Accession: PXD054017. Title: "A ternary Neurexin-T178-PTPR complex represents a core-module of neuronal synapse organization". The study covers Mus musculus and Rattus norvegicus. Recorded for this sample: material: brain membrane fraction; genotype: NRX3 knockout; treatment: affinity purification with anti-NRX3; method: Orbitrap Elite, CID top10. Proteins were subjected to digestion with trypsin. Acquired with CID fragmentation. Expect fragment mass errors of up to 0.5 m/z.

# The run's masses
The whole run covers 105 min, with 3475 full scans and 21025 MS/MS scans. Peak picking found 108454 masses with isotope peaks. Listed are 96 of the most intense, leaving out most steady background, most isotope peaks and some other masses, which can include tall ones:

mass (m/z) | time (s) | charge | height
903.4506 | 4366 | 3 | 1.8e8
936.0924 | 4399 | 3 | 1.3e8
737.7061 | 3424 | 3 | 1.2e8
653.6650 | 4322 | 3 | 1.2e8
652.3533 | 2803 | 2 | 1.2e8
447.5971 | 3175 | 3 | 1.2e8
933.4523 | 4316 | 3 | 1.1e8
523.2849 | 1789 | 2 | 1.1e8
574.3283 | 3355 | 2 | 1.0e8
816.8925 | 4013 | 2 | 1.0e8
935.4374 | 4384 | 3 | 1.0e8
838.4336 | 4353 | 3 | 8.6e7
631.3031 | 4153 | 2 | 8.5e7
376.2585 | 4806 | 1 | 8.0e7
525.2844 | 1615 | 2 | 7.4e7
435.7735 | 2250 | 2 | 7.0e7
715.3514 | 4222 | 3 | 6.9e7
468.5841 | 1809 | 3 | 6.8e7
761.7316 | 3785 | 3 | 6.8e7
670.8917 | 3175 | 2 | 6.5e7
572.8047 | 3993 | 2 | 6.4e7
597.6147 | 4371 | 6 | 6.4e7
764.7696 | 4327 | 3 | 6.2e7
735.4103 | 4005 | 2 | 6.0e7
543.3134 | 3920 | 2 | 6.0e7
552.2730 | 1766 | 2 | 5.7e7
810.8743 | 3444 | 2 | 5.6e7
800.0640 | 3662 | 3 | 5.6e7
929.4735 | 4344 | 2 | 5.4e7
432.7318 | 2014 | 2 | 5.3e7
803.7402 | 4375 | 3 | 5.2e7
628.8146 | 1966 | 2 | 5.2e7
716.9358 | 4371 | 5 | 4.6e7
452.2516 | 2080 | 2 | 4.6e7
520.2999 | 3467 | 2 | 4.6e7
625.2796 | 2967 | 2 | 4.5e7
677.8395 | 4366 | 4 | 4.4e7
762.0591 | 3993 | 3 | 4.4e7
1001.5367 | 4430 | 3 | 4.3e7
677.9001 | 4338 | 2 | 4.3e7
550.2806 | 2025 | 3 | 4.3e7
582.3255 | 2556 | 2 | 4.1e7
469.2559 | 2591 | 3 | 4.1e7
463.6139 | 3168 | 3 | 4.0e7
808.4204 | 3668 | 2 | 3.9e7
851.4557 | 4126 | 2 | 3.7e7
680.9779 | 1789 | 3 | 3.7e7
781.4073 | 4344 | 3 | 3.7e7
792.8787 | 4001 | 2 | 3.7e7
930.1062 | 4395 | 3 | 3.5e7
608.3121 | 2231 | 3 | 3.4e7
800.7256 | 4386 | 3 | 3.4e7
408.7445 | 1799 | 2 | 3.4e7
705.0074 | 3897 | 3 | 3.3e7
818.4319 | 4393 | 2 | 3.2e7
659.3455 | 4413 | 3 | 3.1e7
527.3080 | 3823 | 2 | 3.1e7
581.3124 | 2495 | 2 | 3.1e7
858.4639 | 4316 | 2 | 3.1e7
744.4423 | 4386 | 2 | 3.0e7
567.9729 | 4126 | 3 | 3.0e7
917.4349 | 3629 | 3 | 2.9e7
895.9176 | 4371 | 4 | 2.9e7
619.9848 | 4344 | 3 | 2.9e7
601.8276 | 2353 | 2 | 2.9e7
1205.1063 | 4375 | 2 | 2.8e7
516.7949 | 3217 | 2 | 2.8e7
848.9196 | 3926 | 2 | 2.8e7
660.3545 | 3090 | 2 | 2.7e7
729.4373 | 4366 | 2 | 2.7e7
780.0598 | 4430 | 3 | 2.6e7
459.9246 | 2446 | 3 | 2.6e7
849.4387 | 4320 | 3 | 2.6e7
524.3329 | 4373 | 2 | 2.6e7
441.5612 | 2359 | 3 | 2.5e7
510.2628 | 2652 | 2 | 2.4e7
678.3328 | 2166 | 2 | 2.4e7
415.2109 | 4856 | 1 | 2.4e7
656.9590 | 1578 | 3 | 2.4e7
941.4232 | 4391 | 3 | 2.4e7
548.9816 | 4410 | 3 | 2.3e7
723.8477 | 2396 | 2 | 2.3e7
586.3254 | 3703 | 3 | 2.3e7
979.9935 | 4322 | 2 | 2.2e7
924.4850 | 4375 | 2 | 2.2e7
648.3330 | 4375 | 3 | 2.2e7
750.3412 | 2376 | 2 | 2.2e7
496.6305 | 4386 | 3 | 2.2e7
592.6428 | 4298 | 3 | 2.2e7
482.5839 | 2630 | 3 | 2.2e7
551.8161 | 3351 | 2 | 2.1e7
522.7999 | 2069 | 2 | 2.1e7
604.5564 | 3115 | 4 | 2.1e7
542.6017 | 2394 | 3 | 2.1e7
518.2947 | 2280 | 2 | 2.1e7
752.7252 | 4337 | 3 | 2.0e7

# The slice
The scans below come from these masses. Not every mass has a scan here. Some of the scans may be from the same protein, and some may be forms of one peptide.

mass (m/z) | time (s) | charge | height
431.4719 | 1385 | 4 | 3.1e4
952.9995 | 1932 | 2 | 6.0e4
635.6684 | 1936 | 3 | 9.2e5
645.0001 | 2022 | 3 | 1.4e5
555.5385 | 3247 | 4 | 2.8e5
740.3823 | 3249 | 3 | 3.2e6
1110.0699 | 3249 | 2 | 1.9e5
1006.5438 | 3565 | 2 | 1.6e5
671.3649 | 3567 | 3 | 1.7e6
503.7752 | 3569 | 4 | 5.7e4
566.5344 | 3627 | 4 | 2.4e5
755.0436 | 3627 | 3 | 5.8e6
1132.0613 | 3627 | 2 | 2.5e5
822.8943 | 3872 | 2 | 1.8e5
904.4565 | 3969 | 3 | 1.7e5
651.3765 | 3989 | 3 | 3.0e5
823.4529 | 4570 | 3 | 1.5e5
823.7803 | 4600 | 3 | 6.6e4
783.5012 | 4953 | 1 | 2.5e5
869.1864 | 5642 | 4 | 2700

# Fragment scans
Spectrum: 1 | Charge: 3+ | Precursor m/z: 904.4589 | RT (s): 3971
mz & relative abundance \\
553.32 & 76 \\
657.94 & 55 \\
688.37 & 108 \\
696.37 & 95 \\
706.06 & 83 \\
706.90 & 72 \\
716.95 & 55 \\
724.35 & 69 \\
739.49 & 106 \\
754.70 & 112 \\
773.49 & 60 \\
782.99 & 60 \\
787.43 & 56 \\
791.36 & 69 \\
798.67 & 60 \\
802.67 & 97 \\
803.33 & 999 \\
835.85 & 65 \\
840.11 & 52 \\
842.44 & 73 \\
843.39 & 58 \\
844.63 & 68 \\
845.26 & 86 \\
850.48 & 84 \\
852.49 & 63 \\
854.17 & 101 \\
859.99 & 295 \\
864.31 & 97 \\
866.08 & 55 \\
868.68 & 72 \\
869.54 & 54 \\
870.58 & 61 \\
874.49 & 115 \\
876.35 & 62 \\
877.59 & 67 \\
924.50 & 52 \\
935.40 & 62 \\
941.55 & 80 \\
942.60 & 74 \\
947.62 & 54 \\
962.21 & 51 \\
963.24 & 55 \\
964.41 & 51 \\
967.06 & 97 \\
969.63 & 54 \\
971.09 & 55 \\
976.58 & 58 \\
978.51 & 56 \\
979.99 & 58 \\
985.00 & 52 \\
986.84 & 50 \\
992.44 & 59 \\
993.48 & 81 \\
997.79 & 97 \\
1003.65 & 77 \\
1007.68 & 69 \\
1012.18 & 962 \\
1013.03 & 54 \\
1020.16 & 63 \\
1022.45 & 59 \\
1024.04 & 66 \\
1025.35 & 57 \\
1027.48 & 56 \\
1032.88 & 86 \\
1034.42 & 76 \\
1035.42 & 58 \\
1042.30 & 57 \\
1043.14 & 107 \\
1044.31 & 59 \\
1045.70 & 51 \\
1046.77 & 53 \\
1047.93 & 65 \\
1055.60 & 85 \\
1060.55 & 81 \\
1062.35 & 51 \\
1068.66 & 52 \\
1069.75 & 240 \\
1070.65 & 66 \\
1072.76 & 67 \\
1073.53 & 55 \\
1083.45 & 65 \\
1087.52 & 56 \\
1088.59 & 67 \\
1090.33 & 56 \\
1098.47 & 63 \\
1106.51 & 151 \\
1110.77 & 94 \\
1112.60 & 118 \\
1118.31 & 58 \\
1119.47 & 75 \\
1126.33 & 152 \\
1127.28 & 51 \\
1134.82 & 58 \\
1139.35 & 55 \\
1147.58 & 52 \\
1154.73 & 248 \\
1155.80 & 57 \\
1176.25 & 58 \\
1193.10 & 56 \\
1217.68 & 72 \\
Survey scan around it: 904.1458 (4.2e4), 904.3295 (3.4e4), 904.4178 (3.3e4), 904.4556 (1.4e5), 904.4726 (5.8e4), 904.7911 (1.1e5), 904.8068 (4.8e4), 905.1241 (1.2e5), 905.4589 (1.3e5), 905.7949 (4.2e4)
Ions assigned:
754.70	y_13^2
803.33	y_14^2
859.99	y_15^2
993.48	b_9
1055.60	y_18^2
1106.51	b_10
1110.77	y_19-18^2
1217.68	y_10
Hits:
- DSSALQDLYIPPPPAEPYIPRDEK, probability 0.90
Protein: Connector enhancer of kinase suppressor of ras 2 (Cnksr2, Q80YA9, Mus musculus)

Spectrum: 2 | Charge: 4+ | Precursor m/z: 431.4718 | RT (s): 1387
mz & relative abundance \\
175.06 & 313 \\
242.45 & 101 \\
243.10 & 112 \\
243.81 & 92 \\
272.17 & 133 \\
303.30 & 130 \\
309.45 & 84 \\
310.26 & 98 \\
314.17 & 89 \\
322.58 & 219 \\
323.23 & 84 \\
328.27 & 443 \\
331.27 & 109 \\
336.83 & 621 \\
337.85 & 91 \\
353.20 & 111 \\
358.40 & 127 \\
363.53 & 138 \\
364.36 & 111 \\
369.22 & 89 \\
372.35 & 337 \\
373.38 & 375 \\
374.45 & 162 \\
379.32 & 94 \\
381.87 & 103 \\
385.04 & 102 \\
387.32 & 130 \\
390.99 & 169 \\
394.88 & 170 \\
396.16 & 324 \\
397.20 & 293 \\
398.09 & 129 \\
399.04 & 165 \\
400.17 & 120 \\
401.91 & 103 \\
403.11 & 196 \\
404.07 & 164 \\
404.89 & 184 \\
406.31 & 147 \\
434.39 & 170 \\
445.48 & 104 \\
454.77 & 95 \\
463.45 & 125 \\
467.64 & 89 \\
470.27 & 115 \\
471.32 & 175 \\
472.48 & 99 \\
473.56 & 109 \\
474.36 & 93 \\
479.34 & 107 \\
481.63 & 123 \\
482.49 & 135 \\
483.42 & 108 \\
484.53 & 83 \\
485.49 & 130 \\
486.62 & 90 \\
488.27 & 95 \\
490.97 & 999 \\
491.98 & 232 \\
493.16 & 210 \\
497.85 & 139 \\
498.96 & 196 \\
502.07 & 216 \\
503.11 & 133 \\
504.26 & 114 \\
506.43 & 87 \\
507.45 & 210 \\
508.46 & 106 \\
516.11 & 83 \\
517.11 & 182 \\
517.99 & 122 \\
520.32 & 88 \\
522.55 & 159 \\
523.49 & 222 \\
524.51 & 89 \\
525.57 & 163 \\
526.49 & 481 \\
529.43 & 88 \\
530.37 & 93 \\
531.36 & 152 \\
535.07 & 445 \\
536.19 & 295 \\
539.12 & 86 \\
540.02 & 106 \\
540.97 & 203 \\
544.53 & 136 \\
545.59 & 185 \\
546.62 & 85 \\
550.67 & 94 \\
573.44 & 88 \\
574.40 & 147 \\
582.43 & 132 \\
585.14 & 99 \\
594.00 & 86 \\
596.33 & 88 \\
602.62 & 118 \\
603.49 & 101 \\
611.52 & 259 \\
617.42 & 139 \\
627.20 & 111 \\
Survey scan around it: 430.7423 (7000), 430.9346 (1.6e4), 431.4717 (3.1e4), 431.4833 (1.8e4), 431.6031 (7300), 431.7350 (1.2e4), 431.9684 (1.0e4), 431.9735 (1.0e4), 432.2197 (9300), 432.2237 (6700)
Ions assigned:
175.06	y_1
336.83	b_5^2
372.35	b_6^2
490.97	y_8^2
502.07	y_4
526.49	y_9^2
535.07	b_4
Hits:
- RYTNHALSYDQAKR, probability 0.99
Protein: Nuclease EXOG, mitochondrial (Exog, Q8C163, Mus musculus)

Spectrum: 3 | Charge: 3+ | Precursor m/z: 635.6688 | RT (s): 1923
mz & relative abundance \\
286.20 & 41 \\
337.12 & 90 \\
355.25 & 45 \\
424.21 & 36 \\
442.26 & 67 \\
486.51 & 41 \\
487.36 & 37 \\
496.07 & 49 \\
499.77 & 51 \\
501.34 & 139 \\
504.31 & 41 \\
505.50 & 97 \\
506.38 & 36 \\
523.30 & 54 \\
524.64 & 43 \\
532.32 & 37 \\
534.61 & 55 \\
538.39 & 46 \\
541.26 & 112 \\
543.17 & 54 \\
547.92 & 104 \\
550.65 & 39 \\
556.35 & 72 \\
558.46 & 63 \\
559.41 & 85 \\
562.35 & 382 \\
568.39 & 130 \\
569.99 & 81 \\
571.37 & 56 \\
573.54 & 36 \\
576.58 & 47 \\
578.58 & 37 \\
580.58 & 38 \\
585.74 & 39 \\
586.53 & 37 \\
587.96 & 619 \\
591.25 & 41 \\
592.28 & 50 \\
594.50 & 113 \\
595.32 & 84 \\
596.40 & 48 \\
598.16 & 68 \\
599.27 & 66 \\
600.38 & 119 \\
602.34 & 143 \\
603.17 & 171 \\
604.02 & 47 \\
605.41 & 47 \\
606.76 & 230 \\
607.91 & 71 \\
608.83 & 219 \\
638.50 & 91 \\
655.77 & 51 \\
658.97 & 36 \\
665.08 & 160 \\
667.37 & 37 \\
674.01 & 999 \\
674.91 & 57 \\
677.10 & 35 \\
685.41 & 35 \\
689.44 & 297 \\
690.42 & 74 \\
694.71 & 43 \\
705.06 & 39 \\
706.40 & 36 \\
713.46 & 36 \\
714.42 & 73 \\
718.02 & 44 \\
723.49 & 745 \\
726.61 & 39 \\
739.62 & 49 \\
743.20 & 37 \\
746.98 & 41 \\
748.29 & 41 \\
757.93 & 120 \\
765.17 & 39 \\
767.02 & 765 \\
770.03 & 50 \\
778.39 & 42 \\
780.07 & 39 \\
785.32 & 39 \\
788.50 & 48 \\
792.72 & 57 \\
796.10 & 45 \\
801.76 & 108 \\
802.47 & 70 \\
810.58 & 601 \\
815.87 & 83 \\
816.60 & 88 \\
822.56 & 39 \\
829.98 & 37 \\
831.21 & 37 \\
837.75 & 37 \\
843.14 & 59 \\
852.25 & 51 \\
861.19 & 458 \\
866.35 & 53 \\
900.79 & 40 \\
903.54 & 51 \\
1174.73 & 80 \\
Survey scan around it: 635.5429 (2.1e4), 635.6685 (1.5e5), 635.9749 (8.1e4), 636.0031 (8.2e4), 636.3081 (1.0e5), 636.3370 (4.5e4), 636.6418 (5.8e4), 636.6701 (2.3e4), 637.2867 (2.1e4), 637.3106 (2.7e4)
Ions assigned:
501.34	y_4
541.26	b_6-18
559.41	b_6
587.96	y_11^2
602.34	y_5
606.76	y_18^3
608.83	b_13^2
638.50	y_12^2
665.08	y_13-18^2
674.01	y_13^2
689.44	y_6
690.42	y_6 iso1
723.49	y_14^2
757.93	y_15-18^2
767.02	y_15^2
802.47	y_7
810.58	y_16^2
861.19	y_17^2
903.54	y_8
1174.73	y_11
Hits:
- SPTSSVATPSSTISTPTKR, probability 0.99
Protein: Connector enhancer of kinase suppressor of ras 2 (Cnksr2, Q80YA9, Mus musculus)

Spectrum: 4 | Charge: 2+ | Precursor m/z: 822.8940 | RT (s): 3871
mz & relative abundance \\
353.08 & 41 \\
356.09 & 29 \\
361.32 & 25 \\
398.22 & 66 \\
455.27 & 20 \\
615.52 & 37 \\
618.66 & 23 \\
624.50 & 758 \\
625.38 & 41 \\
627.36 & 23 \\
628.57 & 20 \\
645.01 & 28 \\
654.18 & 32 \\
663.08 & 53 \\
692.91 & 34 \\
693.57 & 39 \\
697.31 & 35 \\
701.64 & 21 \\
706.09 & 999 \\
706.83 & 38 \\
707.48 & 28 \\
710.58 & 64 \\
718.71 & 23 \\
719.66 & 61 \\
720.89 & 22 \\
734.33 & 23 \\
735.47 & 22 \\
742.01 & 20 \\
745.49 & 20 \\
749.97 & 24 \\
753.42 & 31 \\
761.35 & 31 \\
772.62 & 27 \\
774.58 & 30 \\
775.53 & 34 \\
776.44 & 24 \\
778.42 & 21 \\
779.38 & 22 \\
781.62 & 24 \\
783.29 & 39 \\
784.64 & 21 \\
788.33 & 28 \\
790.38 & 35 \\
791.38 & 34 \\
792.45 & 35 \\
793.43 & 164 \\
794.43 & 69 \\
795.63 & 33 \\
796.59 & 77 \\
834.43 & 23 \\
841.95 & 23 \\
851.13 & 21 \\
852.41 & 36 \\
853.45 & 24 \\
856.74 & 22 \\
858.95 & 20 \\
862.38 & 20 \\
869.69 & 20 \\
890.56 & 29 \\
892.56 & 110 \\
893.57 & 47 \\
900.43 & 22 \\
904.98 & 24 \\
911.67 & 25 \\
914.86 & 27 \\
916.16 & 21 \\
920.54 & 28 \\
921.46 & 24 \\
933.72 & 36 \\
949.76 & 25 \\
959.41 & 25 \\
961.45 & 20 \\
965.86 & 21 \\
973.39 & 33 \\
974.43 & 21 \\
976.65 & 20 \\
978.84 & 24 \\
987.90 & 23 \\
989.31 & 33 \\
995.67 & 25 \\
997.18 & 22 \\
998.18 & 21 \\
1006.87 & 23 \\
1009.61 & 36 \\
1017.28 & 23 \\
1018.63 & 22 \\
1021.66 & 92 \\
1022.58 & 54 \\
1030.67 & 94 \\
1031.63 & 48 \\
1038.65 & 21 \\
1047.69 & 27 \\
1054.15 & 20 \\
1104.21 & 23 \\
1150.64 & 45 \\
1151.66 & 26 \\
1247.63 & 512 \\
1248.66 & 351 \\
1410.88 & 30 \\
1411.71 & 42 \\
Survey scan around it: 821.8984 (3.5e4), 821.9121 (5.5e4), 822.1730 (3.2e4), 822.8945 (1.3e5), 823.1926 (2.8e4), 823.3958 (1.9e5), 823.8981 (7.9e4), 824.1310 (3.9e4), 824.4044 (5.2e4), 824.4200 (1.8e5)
Ions assigned:
361.32	y_3
398.22	b_3
624.50	y_11^2
706.09	y_12^2
753.42	b_6
775.53	y_7-18
793.43	y_7
794.43	y_7 iso1
834.43	b_7-18
852.41	b_7
853.45	b_7 iso1
892.56	y_8
893.57	y_8 iso1
1021.66	y_9
1022.58	y_9 iso1
1150.64	y_10
1151.66	y_10 iso1
1247.63	y_11
1248.66	y_11 iso1
Hits:
- SFYPEEVS(+27.99)SMVLTK, probability 0.55
- SFYPEEVSS(+27.99)MVLTK, probability 0.25
- other, probability 0.20
Localization is not certain.
Protein: Heat shock cognate 71 kDa protein (Hspa8, P63017, Mus musculus)

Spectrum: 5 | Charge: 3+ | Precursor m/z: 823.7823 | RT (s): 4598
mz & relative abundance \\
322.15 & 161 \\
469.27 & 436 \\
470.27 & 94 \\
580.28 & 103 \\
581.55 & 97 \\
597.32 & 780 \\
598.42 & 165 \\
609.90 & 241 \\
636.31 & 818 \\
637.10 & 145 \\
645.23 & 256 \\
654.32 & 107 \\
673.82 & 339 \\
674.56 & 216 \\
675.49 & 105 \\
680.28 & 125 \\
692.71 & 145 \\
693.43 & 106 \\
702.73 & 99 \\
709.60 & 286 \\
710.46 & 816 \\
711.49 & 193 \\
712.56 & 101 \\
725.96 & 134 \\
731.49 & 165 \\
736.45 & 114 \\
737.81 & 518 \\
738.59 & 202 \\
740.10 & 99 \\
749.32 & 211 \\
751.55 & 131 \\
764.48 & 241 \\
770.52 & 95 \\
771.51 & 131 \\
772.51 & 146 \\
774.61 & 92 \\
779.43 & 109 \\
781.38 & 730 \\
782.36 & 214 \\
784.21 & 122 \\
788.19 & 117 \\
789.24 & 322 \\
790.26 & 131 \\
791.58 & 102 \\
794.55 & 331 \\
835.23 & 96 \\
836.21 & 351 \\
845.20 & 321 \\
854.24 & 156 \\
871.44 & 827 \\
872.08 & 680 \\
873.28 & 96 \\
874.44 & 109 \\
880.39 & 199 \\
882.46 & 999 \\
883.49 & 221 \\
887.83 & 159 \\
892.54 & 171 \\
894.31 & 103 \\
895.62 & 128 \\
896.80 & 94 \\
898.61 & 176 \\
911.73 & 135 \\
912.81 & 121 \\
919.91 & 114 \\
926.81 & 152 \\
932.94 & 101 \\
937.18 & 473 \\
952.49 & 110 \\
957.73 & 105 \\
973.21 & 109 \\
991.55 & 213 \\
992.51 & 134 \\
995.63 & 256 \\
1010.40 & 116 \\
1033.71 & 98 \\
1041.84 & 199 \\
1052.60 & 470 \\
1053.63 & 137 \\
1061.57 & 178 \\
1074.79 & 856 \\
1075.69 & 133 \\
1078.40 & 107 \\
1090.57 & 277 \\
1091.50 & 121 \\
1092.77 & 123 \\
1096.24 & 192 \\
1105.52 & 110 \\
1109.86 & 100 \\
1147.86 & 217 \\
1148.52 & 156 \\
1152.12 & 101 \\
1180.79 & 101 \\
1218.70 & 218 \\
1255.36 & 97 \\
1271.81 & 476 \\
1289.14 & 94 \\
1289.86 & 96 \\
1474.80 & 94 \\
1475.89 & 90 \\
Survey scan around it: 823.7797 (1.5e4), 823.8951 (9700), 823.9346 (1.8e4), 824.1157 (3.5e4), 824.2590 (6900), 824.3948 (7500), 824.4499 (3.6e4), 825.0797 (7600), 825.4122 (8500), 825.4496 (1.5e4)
Ions assigned:
322.15	y_2
469.27	y_3
470.27	y_3 iso1
580.28	b_5
597.32	y_4
598.42	y_4 iso1
609.90	b_13^2
636.31	b_14-18^2
673.82	b_15^2
693.43	b_6 or y_5-17
709.60	b_16^2
710.46	y_5
711.49	y_5 iso1
736.45	a_7
737.81	b_17^2
740.10	y_15^2
781.38	y_6
782.36	y_6 iso1
789.24	y_16^2
794.55	b_18^2
836.21	b_19-18^2
845.20	b_19^2
871.44	b_20-18^2
874.44	b_9-18
882.46	y_7
883.49	y_7 iso1
892.54	b_9
937.18	b_21^2
991.55	b_10
992.51	b_10 iso1
995.63	y_8
1052.60	y_9
1053.63	y_9 iso1
1074.79	b_23^2
1090.57	b_11
1091.50	b_11 iso1
1180.79	y_11
1218.70	b_13
1474.80	b_17
1475.89	b_17 iso1
Hits:
- FLN(+0.98)GFLAGAVVGAAGAGLTALQFFR, probability 0.85
- other, probability 0.15
Protein: Nuclease EXOG, mitochondrial (Exog, Q8C163, Mus musculus)

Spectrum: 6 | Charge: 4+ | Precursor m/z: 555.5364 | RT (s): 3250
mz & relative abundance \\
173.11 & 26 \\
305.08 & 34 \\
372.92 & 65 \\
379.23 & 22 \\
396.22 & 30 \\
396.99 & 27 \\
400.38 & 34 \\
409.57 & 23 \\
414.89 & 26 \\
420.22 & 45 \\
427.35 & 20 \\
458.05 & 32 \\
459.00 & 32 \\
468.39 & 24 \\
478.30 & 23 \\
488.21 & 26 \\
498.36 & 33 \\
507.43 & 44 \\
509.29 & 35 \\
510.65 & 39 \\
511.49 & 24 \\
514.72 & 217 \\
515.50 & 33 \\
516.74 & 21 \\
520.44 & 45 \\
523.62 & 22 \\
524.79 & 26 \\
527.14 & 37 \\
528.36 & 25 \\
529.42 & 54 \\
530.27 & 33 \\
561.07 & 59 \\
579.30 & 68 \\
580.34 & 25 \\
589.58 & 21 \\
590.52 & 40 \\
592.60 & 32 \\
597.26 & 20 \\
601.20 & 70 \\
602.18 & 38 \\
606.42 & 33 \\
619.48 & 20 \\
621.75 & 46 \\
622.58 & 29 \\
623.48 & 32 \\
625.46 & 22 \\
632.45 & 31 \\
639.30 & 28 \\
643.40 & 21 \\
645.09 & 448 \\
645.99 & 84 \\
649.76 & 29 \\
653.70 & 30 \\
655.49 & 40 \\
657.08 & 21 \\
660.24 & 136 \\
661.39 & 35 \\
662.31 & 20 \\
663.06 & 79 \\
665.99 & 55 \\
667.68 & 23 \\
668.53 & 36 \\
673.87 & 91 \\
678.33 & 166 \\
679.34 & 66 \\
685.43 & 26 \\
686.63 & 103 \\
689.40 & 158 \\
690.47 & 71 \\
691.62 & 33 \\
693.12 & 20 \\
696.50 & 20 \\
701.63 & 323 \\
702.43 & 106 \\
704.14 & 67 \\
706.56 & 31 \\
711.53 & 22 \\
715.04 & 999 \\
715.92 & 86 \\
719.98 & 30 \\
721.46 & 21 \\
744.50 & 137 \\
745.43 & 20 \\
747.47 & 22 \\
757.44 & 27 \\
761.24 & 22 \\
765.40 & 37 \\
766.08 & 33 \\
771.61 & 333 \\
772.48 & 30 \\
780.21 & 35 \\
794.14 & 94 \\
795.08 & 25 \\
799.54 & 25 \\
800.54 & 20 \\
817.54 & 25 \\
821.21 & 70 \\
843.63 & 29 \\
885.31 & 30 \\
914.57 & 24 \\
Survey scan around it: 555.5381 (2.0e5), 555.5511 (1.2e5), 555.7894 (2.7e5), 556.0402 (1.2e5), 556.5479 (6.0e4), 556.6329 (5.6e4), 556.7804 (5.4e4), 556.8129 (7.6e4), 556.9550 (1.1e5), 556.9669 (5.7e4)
Ions assigned:
514.72	y_14^3
579.30	b_5
580.34	b_5 iso1
645.09	y_17^3
660.24	b_6-18
673.87	y_18^3
678.33	b_6
679.34	b_6 iso1
686.63	y_12^2
715.04	y_13^2
744.50	y_6
745.43	y_6 iso1
771.61	y_14^2
914.57	y_8
Hits:
- TVSYQVIGEDNVAVPSHLYK, probability 0.99
Protein: Nuclease EXOG, mitochondrial (Exog, Q8C163, Mus musculus)

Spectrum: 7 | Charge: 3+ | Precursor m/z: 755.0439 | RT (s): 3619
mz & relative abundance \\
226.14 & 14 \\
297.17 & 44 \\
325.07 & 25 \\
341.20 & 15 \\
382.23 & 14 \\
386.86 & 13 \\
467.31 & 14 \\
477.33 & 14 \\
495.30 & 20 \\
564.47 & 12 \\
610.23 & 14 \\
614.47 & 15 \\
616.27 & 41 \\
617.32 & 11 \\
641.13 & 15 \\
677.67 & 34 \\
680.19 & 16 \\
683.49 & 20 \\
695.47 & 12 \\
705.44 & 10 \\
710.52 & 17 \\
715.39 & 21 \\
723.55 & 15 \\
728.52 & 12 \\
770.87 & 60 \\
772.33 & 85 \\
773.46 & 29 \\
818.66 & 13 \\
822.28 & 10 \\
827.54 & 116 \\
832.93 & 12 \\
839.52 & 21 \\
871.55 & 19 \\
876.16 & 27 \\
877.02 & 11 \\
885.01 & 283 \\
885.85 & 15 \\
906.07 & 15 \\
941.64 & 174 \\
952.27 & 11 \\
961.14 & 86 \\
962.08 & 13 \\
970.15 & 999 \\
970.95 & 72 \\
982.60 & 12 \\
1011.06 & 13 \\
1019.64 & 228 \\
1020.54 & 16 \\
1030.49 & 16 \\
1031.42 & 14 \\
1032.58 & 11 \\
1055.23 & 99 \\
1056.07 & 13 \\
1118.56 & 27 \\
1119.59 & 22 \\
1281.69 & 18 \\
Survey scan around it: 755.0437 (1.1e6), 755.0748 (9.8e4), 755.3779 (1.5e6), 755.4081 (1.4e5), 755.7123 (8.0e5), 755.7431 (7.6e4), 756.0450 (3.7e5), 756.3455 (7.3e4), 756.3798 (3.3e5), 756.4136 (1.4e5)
Ions assigned:
297.17	a_4
325.07	b_4
495.30	b_6
616.27	y_5
617.32	y_5 iso1
715.39	y_6
770.87	y_14^2
772.33	y_7
773.46	y_7 iso1
827.54	y_15^2
876.16	y_16-18^2
885.01	y_16^2
941.64	y_17^2
961.14	y_18-18^2
970.15	y_18^2
1019.64	y_19^2
1055.23	y_20^2
1118.56	y_10
1119.59	y_10 iso1
Hits:
- GPAVGIDLGTTYSC(+57.02)VGVFQHGK, probability 0.99
Protein: Heat shock cognate 71 kDa protein (Hspa8, P63017, Mus musculus)

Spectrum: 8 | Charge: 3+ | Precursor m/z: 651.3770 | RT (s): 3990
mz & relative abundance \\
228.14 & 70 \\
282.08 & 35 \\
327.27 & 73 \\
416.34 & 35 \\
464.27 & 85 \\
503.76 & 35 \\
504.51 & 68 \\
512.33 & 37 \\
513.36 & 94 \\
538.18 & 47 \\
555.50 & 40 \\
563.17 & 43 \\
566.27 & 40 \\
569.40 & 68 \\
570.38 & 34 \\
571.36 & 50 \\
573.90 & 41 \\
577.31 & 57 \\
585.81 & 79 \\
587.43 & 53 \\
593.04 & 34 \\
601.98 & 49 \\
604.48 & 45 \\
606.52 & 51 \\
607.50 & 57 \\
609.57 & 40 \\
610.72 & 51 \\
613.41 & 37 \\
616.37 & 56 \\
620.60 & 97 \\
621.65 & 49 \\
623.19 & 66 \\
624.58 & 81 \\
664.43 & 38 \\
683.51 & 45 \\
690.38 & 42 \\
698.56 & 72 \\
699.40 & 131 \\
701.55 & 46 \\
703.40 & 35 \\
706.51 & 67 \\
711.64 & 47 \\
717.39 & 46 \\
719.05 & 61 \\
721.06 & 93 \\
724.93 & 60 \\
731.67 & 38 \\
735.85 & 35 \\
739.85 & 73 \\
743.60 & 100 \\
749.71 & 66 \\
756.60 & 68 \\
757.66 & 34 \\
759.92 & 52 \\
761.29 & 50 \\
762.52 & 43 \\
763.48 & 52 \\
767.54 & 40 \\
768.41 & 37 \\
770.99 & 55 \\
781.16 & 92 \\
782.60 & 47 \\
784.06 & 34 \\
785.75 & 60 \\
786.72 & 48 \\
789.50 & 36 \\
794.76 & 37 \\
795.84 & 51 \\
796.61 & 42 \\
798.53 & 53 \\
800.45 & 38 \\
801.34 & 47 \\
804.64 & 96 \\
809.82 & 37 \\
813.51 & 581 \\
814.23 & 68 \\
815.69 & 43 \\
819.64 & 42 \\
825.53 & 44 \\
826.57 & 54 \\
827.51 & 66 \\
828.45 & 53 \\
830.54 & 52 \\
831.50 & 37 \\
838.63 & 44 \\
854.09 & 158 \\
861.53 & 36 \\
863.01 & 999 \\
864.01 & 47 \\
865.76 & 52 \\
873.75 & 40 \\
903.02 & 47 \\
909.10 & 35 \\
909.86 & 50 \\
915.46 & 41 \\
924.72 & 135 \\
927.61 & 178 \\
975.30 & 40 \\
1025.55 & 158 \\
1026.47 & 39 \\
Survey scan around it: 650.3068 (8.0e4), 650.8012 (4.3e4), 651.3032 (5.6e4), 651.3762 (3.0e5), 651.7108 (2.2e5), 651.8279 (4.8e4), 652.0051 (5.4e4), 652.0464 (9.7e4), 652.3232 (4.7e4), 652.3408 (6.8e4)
Ions assigned:
228.14	b_2
327.27	b_3
464.27	y_9^2
512.33	b_5
587.43	y_5
721.06	y_13^2
743.60	y_7
763.48	b_7-18
804.64	y_15-18^2
813.51	y_15^2
830.54	y_8
854.09	y_16-18^2
863.01	y_16^2
927.61	y_9
1025.55	b_9
1026.47	b_9 iso1
Hits:
- NLVNALREDPSGVILTLK, probability 0.99
Protein: Connector enhancer of kinase suppressor of ras 2 (Cnksr2, Q80YA9, Mus musculus)

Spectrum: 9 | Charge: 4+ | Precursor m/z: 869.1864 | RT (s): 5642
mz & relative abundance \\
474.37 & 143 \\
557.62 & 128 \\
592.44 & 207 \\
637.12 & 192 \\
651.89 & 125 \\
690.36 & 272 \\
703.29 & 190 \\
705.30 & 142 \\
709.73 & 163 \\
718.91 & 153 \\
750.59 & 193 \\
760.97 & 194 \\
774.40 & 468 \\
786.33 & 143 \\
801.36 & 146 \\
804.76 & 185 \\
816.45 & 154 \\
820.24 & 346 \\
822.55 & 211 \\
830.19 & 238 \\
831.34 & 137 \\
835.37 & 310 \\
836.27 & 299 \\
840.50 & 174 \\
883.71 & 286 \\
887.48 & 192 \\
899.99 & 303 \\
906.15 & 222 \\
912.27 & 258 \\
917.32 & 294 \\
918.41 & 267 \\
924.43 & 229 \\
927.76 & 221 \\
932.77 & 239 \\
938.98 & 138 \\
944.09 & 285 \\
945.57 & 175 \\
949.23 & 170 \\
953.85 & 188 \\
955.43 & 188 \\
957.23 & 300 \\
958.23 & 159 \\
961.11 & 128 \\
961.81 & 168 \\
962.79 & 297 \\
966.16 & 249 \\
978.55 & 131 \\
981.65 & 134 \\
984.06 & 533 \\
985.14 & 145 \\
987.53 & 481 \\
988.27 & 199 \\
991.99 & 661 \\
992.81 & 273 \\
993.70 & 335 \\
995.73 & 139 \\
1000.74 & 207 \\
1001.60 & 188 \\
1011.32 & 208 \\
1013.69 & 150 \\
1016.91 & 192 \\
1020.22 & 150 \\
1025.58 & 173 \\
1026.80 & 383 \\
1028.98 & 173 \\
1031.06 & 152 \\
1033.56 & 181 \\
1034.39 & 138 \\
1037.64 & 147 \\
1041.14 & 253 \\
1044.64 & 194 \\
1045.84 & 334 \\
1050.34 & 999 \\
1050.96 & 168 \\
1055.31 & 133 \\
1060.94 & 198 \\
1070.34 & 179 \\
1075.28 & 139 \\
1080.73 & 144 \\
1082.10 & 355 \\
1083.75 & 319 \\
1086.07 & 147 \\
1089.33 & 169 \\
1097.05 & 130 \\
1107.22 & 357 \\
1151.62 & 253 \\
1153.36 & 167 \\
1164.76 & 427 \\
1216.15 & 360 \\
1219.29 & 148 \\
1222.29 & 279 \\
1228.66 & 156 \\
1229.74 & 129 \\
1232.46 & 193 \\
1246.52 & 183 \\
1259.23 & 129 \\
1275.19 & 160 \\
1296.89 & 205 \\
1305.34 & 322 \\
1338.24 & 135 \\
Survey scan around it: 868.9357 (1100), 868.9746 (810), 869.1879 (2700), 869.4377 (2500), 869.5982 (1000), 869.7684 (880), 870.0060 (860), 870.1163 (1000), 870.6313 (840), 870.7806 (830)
Ions assigned:
474.37	y_4
703.29	y_6
774.40	y_7
887.48	y_8
991.99	y_18^2
993.70	y_27^3
1041.14	y_19^2
1050.34	y_29^3 or b_21-18^2
1107.22	y_31^3
1164.76	y_21^2
1228.66	y_11
1229.74	y_11 iso1
1296.89	y_23^2
Hits:
- GPAVGIDLGTTYSC(+57.02)VGVFQHGKVEIIANDQGNR with an M+1 precursor, probability 0.75
- GPAVGIDLGTTYSC(+57.02)VGVFQ(+0.98)HGKVEIIANDQGNR, probability 0.10
Either deamidation, or the instrument picked a heavier isotope.
Protein: Heat shock cognate 71 kDa protein (Hspa8, P63017, Mus musculus)

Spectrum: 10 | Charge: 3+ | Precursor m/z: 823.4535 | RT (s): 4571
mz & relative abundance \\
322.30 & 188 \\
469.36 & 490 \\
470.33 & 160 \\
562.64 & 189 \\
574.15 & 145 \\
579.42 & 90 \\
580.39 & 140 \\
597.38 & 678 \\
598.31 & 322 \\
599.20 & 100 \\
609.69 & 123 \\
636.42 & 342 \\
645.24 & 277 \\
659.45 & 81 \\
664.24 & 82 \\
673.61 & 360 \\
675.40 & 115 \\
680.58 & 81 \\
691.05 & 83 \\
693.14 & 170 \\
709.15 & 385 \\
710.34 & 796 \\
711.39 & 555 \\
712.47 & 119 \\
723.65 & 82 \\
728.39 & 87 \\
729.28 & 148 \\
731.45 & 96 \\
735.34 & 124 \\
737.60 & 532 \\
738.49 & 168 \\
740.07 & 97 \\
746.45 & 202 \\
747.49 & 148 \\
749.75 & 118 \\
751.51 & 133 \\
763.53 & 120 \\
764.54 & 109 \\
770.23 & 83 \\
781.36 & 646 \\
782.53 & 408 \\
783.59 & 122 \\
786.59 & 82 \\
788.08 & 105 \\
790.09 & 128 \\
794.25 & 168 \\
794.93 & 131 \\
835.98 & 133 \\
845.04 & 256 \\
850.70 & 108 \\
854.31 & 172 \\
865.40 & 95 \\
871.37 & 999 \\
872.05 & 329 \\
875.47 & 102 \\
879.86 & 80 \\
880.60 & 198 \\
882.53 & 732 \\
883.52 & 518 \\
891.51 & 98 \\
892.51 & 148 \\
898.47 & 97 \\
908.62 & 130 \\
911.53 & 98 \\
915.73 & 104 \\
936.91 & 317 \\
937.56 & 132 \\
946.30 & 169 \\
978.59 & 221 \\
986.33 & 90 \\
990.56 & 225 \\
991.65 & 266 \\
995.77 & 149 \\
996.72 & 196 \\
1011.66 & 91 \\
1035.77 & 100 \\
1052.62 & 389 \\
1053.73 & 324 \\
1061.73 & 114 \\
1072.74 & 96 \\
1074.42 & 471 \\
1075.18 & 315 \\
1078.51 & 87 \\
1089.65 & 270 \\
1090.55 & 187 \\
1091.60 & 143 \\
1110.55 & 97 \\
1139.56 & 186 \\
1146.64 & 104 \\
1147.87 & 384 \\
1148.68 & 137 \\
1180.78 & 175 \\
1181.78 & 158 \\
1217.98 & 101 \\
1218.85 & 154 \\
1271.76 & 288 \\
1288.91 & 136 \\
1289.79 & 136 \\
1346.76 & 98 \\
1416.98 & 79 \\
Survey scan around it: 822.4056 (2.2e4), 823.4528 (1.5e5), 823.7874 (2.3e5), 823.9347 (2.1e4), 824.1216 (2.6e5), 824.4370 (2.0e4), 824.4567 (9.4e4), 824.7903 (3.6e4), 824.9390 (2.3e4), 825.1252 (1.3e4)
Compared with scan 5, this peptide measures about 0.99 Da lighter. Recurring here: scan 5's y_3, y_4, y_5, y_6, y_7, y_9, y_11 and y_15^2.
Ions assigned:
322.30	y_2
469.36	y_3
470.33	y_3 iso1
574.15	b_12^2
579.42	b_5 or y_4-18
597.38	y_4
598.31	y_4 iso1
673.61	b_15^2
675.40	b_6-17
709.15	b_16^2
710.34	y_5
737.60	b_17^2
740.07	y_15^2
746.45	b_7-17
763.53	b_7 or y_6-18
781.36	y_6
782.53	y_6 iso1
794.25	b_18^2
882.53	y_7
883.52	y_7 iso1
891.51	b_9
936.91	b_21^2
978.59	y_8-17
990.56	b_10
1052.62	y_9
1053.73	y_9 iso1
1074.42	b_23^2
1089.65	b_11
1090.55	b_11 iso1
1146.64	b_12
1147.87	b_24^2
1180.78	y_11
1181.78	y_11 iso1
1416.98	b_16
Hits:
- FLNGFLAGAVVGAAGAGLTALQFFR, probability 0.99
Protein: Nuclease EXOG, mitochondrial (Exog, Q8C163, Mus musculus)

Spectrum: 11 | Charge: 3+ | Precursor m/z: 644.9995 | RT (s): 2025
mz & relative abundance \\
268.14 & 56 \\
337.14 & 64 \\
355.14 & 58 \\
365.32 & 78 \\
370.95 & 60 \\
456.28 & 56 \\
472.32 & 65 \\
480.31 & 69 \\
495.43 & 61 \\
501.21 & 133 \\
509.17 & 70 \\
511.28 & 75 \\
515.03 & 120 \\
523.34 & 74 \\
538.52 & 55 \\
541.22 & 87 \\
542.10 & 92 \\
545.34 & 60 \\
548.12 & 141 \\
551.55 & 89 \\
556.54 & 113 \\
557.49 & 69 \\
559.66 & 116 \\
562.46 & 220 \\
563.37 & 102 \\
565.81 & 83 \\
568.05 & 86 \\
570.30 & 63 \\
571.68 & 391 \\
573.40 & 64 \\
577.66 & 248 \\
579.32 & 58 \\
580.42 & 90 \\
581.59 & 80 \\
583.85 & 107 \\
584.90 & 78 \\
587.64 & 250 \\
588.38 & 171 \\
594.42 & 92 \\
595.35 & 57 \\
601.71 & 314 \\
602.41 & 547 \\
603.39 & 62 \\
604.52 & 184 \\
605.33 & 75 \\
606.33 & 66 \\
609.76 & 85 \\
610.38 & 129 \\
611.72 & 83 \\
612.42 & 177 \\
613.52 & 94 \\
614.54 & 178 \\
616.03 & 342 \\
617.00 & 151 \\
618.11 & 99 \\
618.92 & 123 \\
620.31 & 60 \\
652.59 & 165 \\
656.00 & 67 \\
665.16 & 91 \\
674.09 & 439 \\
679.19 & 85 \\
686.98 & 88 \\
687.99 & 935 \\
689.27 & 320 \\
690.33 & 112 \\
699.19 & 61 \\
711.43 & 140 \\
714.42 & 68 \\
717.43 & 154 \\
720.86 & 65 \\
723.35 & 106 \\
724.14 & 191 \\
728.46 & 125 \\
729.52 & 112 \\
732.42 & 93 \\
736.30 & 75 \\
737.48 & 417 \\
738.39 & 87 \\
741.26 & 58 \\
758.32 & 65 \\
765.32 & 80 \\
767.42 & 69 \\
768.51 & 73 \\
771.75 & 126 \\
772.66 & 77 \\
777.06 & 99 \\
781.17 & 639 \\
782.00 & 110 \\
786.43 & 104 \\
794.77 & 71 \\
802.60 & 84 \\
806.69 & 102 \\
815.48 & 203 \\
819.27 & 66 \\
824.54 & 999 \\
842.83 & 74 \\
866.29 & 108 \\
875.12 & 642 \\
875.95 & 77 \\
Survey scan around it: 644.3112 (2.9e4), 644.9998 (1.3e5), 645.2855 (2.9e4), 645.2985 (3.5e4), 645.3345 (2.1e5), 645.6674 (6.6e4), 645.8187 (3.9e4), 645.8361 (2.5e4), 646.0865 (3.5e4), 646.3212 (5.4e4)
Ions assigned:
268.14	b_3-18
355.14	b_4-18
501.21	y_4
541.22	b_6-18
601.71	y_11^2
602.41	y_5
603.39	y_5 iso1
616.03	y_18^3
652.59	y_12^2
687.99	y_13^2
689.27	y_6
690.33	y_6 iso1
737.48	y_14^2
765.32	b_16^2
781.17	y_15^2
802.60	y_7
824.54	y_16^2
875.12	y_17^2
Hits:
- SPTSSVATPS(+27.99)STISTPTKR, probability 0.30
- SPTSSVAT(+27.99)PSSTISTPTKR, probability 0.20
- SPTSSVATPSS(+27.99)TISTPTKR, probability 0.15
- SPTSSVATPSSTIS(+27.99)TPTKR, probability 0.10
- other, probability 0.25
Localization is not certain.
Protein: Connector enhancer of kinase suppressor of ras 2 (Cnksr2, Q80YA9, Mus musculus), if the peptide is right

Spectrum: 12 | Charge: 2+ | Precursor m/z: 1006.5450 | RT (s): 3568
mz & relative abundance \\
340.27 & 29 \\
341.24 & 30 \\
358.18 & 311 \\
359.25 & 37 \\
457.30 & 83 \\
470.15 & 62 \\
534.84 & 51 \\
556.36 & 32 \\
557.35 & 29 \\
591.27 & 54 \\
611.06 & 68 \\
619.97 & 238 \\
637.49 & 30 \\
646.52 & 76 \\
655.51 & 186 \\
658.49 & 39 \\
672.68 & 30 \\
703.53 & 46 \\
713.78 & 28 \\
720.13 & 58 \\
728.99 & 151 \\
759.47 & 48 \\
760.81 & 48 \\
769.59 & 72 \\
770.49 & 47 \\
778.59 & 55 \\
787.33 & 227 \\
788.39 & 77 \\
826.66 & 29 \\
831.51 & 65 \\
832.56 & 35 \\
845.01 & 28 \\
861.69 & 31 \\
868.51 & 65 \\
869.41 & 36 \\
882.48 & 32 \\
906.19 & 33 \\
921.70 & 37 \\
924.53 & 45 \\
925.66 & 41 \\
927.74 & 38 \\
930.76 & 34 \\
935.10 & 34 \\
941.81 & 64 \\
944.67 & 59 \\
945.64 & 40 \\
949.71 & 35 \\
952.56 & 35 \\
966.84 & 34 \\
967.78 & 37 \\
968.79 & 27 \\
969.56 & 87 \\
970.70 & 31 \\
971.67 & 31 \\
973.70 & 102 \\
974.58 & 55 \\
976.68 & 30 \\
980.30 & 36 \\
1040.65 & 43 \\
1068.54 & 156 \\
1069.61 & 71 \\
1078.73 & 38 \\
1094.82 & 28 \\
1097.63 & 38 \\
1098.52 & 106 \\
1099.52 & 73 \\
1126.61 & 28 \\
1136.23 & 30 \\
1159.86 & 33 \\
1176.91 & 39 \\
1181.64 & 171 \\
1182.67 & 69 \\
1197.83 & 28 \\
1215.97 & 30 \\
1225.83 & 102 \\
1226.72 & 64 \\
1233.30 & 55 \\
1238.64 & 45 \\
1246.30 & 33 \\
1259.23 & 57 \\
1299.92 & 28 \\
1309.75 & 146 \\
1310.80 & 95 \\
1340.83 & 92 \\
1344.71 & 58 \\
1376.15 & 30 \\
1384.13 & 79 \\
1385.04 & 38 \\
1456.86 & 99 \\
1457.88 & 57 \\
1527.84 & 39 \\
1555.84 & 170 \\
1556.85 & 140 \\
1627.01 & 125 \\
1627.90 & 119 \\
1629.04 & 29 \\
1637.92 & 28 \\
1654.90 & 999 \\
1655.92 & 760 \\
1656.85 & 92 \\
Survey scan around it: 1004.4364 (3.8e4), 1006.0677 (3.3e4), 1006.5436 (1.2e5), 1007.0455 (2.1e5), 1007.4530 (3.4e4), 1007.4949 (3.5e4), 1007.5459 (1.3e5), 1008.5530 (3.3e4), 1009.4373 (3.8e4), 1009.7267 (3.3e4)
Ions assigned:
340.27	y_3-18
358.18	y_3
359.25	y_3 iso1
457.30	y_4
556.36	y_5
619.97	b_12^2
655.51	b_13^2
703.53	y_6
759.47	a_7
787.33	b_7
788.39	b_7 iso1
831.51	y_8
832.56	y_8 iso1
944.67	y_9
945.64	y_9 iso1
969.56	a_9
1068.54	b_10
1069.61	b_10 iso1
1181.64	b_11
1182.67	b_11 iso1
1225.83	y_12
1226.72	y_12 iso1
1238.64	b_12
1309.75	b_13
1310.80	b_13 iso1
1456.86	b_14
1457.88	b_14 iso1
1527.84	a_15
1555.84	b_15
1556.85	b_15 iso1
1637.92	b_16-17
1654.90	b_16
1655.92	b_16 iso1
Hits:
- RSPESTEPLALGAFVVPNK, probability 0.99
Protein: Nuclease EXOG, mitochondrial (Exog, Q8C163, Mus musculus)

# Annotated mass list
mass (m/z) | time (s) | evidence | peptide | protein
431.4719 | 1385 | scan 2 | RYTNHALSYDQAKR | Exog
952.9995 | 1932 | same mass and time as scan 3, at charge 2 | SPTSSVATPSSTISTPTKR | Cnksr2
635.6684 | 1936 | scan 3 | SPTSSVATPSSTISTPTKR | Cnksr2
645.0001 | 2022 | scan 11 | SPTSSVATPS(+27.99)STISTPTKR (only a guess) | Cnksr2, if the peptide is right
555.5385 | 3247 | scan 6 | TVSYQVIGEDNVAVPSHLYK | Exog
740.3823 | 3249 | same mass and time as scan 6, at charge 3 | TVSYQVIGEDNVAVPSHLYK | Exog
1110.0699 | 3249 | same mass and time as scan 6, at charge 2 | TVSYQVIGEDNVAVPSHLYK | Exog
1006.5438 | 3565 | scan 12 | RSPESTEPLALGAFVVPNK | Exog
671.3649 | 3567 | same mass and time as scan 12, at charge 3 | RSPESTEPLALGAFVVPNK | Exog
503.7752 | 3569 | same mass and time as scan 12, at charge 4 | RSPESTEPLALGAFVVPNK | Exog
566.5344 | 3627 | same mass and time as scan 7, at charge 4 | GPAVGIDLGTTYSC(+57.02)VGVFQHGK | Hspa8
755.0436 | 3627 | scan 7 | GPAVGIDLGTTYSC(+57.02)VGVFQHGK | Hspa8
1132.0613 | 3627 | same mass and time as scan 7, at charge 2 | GPAVGIDLGTTYSC(+57.02)VGVFQHGK | Hspa8
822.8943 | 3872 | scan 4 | SFYPEEVS(+27.99)SMVLTK (site uncertain) | Hspa8
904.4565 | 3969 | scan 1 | DSSALQDLYIPPPPAEPYIPRDEK | Cnksr2
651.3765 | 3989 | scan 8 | NLVNALREDPSGVILTLK | Cnksr2
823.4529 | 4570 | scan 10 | FLNGFLAGAVVGAAGAGLTALQFFR | Exog
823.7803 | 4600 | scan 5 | FLN(+0.98)GFLAGAVVGAAGAGLTALQFFR | Exog
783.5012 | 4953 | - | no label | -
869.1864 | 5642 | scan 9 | GPAVGIDLGTTYSC(+57.02)VGVFQHGKVEIIANDQGNR with an M+1 precursor (uncertain) | Hspa8

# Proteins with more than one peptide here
- Scans 1, 3 and 8: 3 peptides of Connector enhancer of kinase suppressor of ras 2 (Cnksr2, Q80YA9, Mus musculus). These scans cover residues 277-294 and 325-367 of its 1032 residues. Scan 11 may belong here too.
- Scans 2, 5, 6, 10 and 12: 4 peptides of Nuclease EXOG, mitochondrial (Exog, Q8C163, Mus musculus). These scans cover residues 16-40, 76-89, 211-230 and 236-254 of its 368 residues.
- Scans 4, 7 and 9: 3 peptides of Heat shock cognate 71 kDa protein (Hspa8, P63017, Mus musculus). These scans cover residues 4-36 and 113-126 of its 646 residues.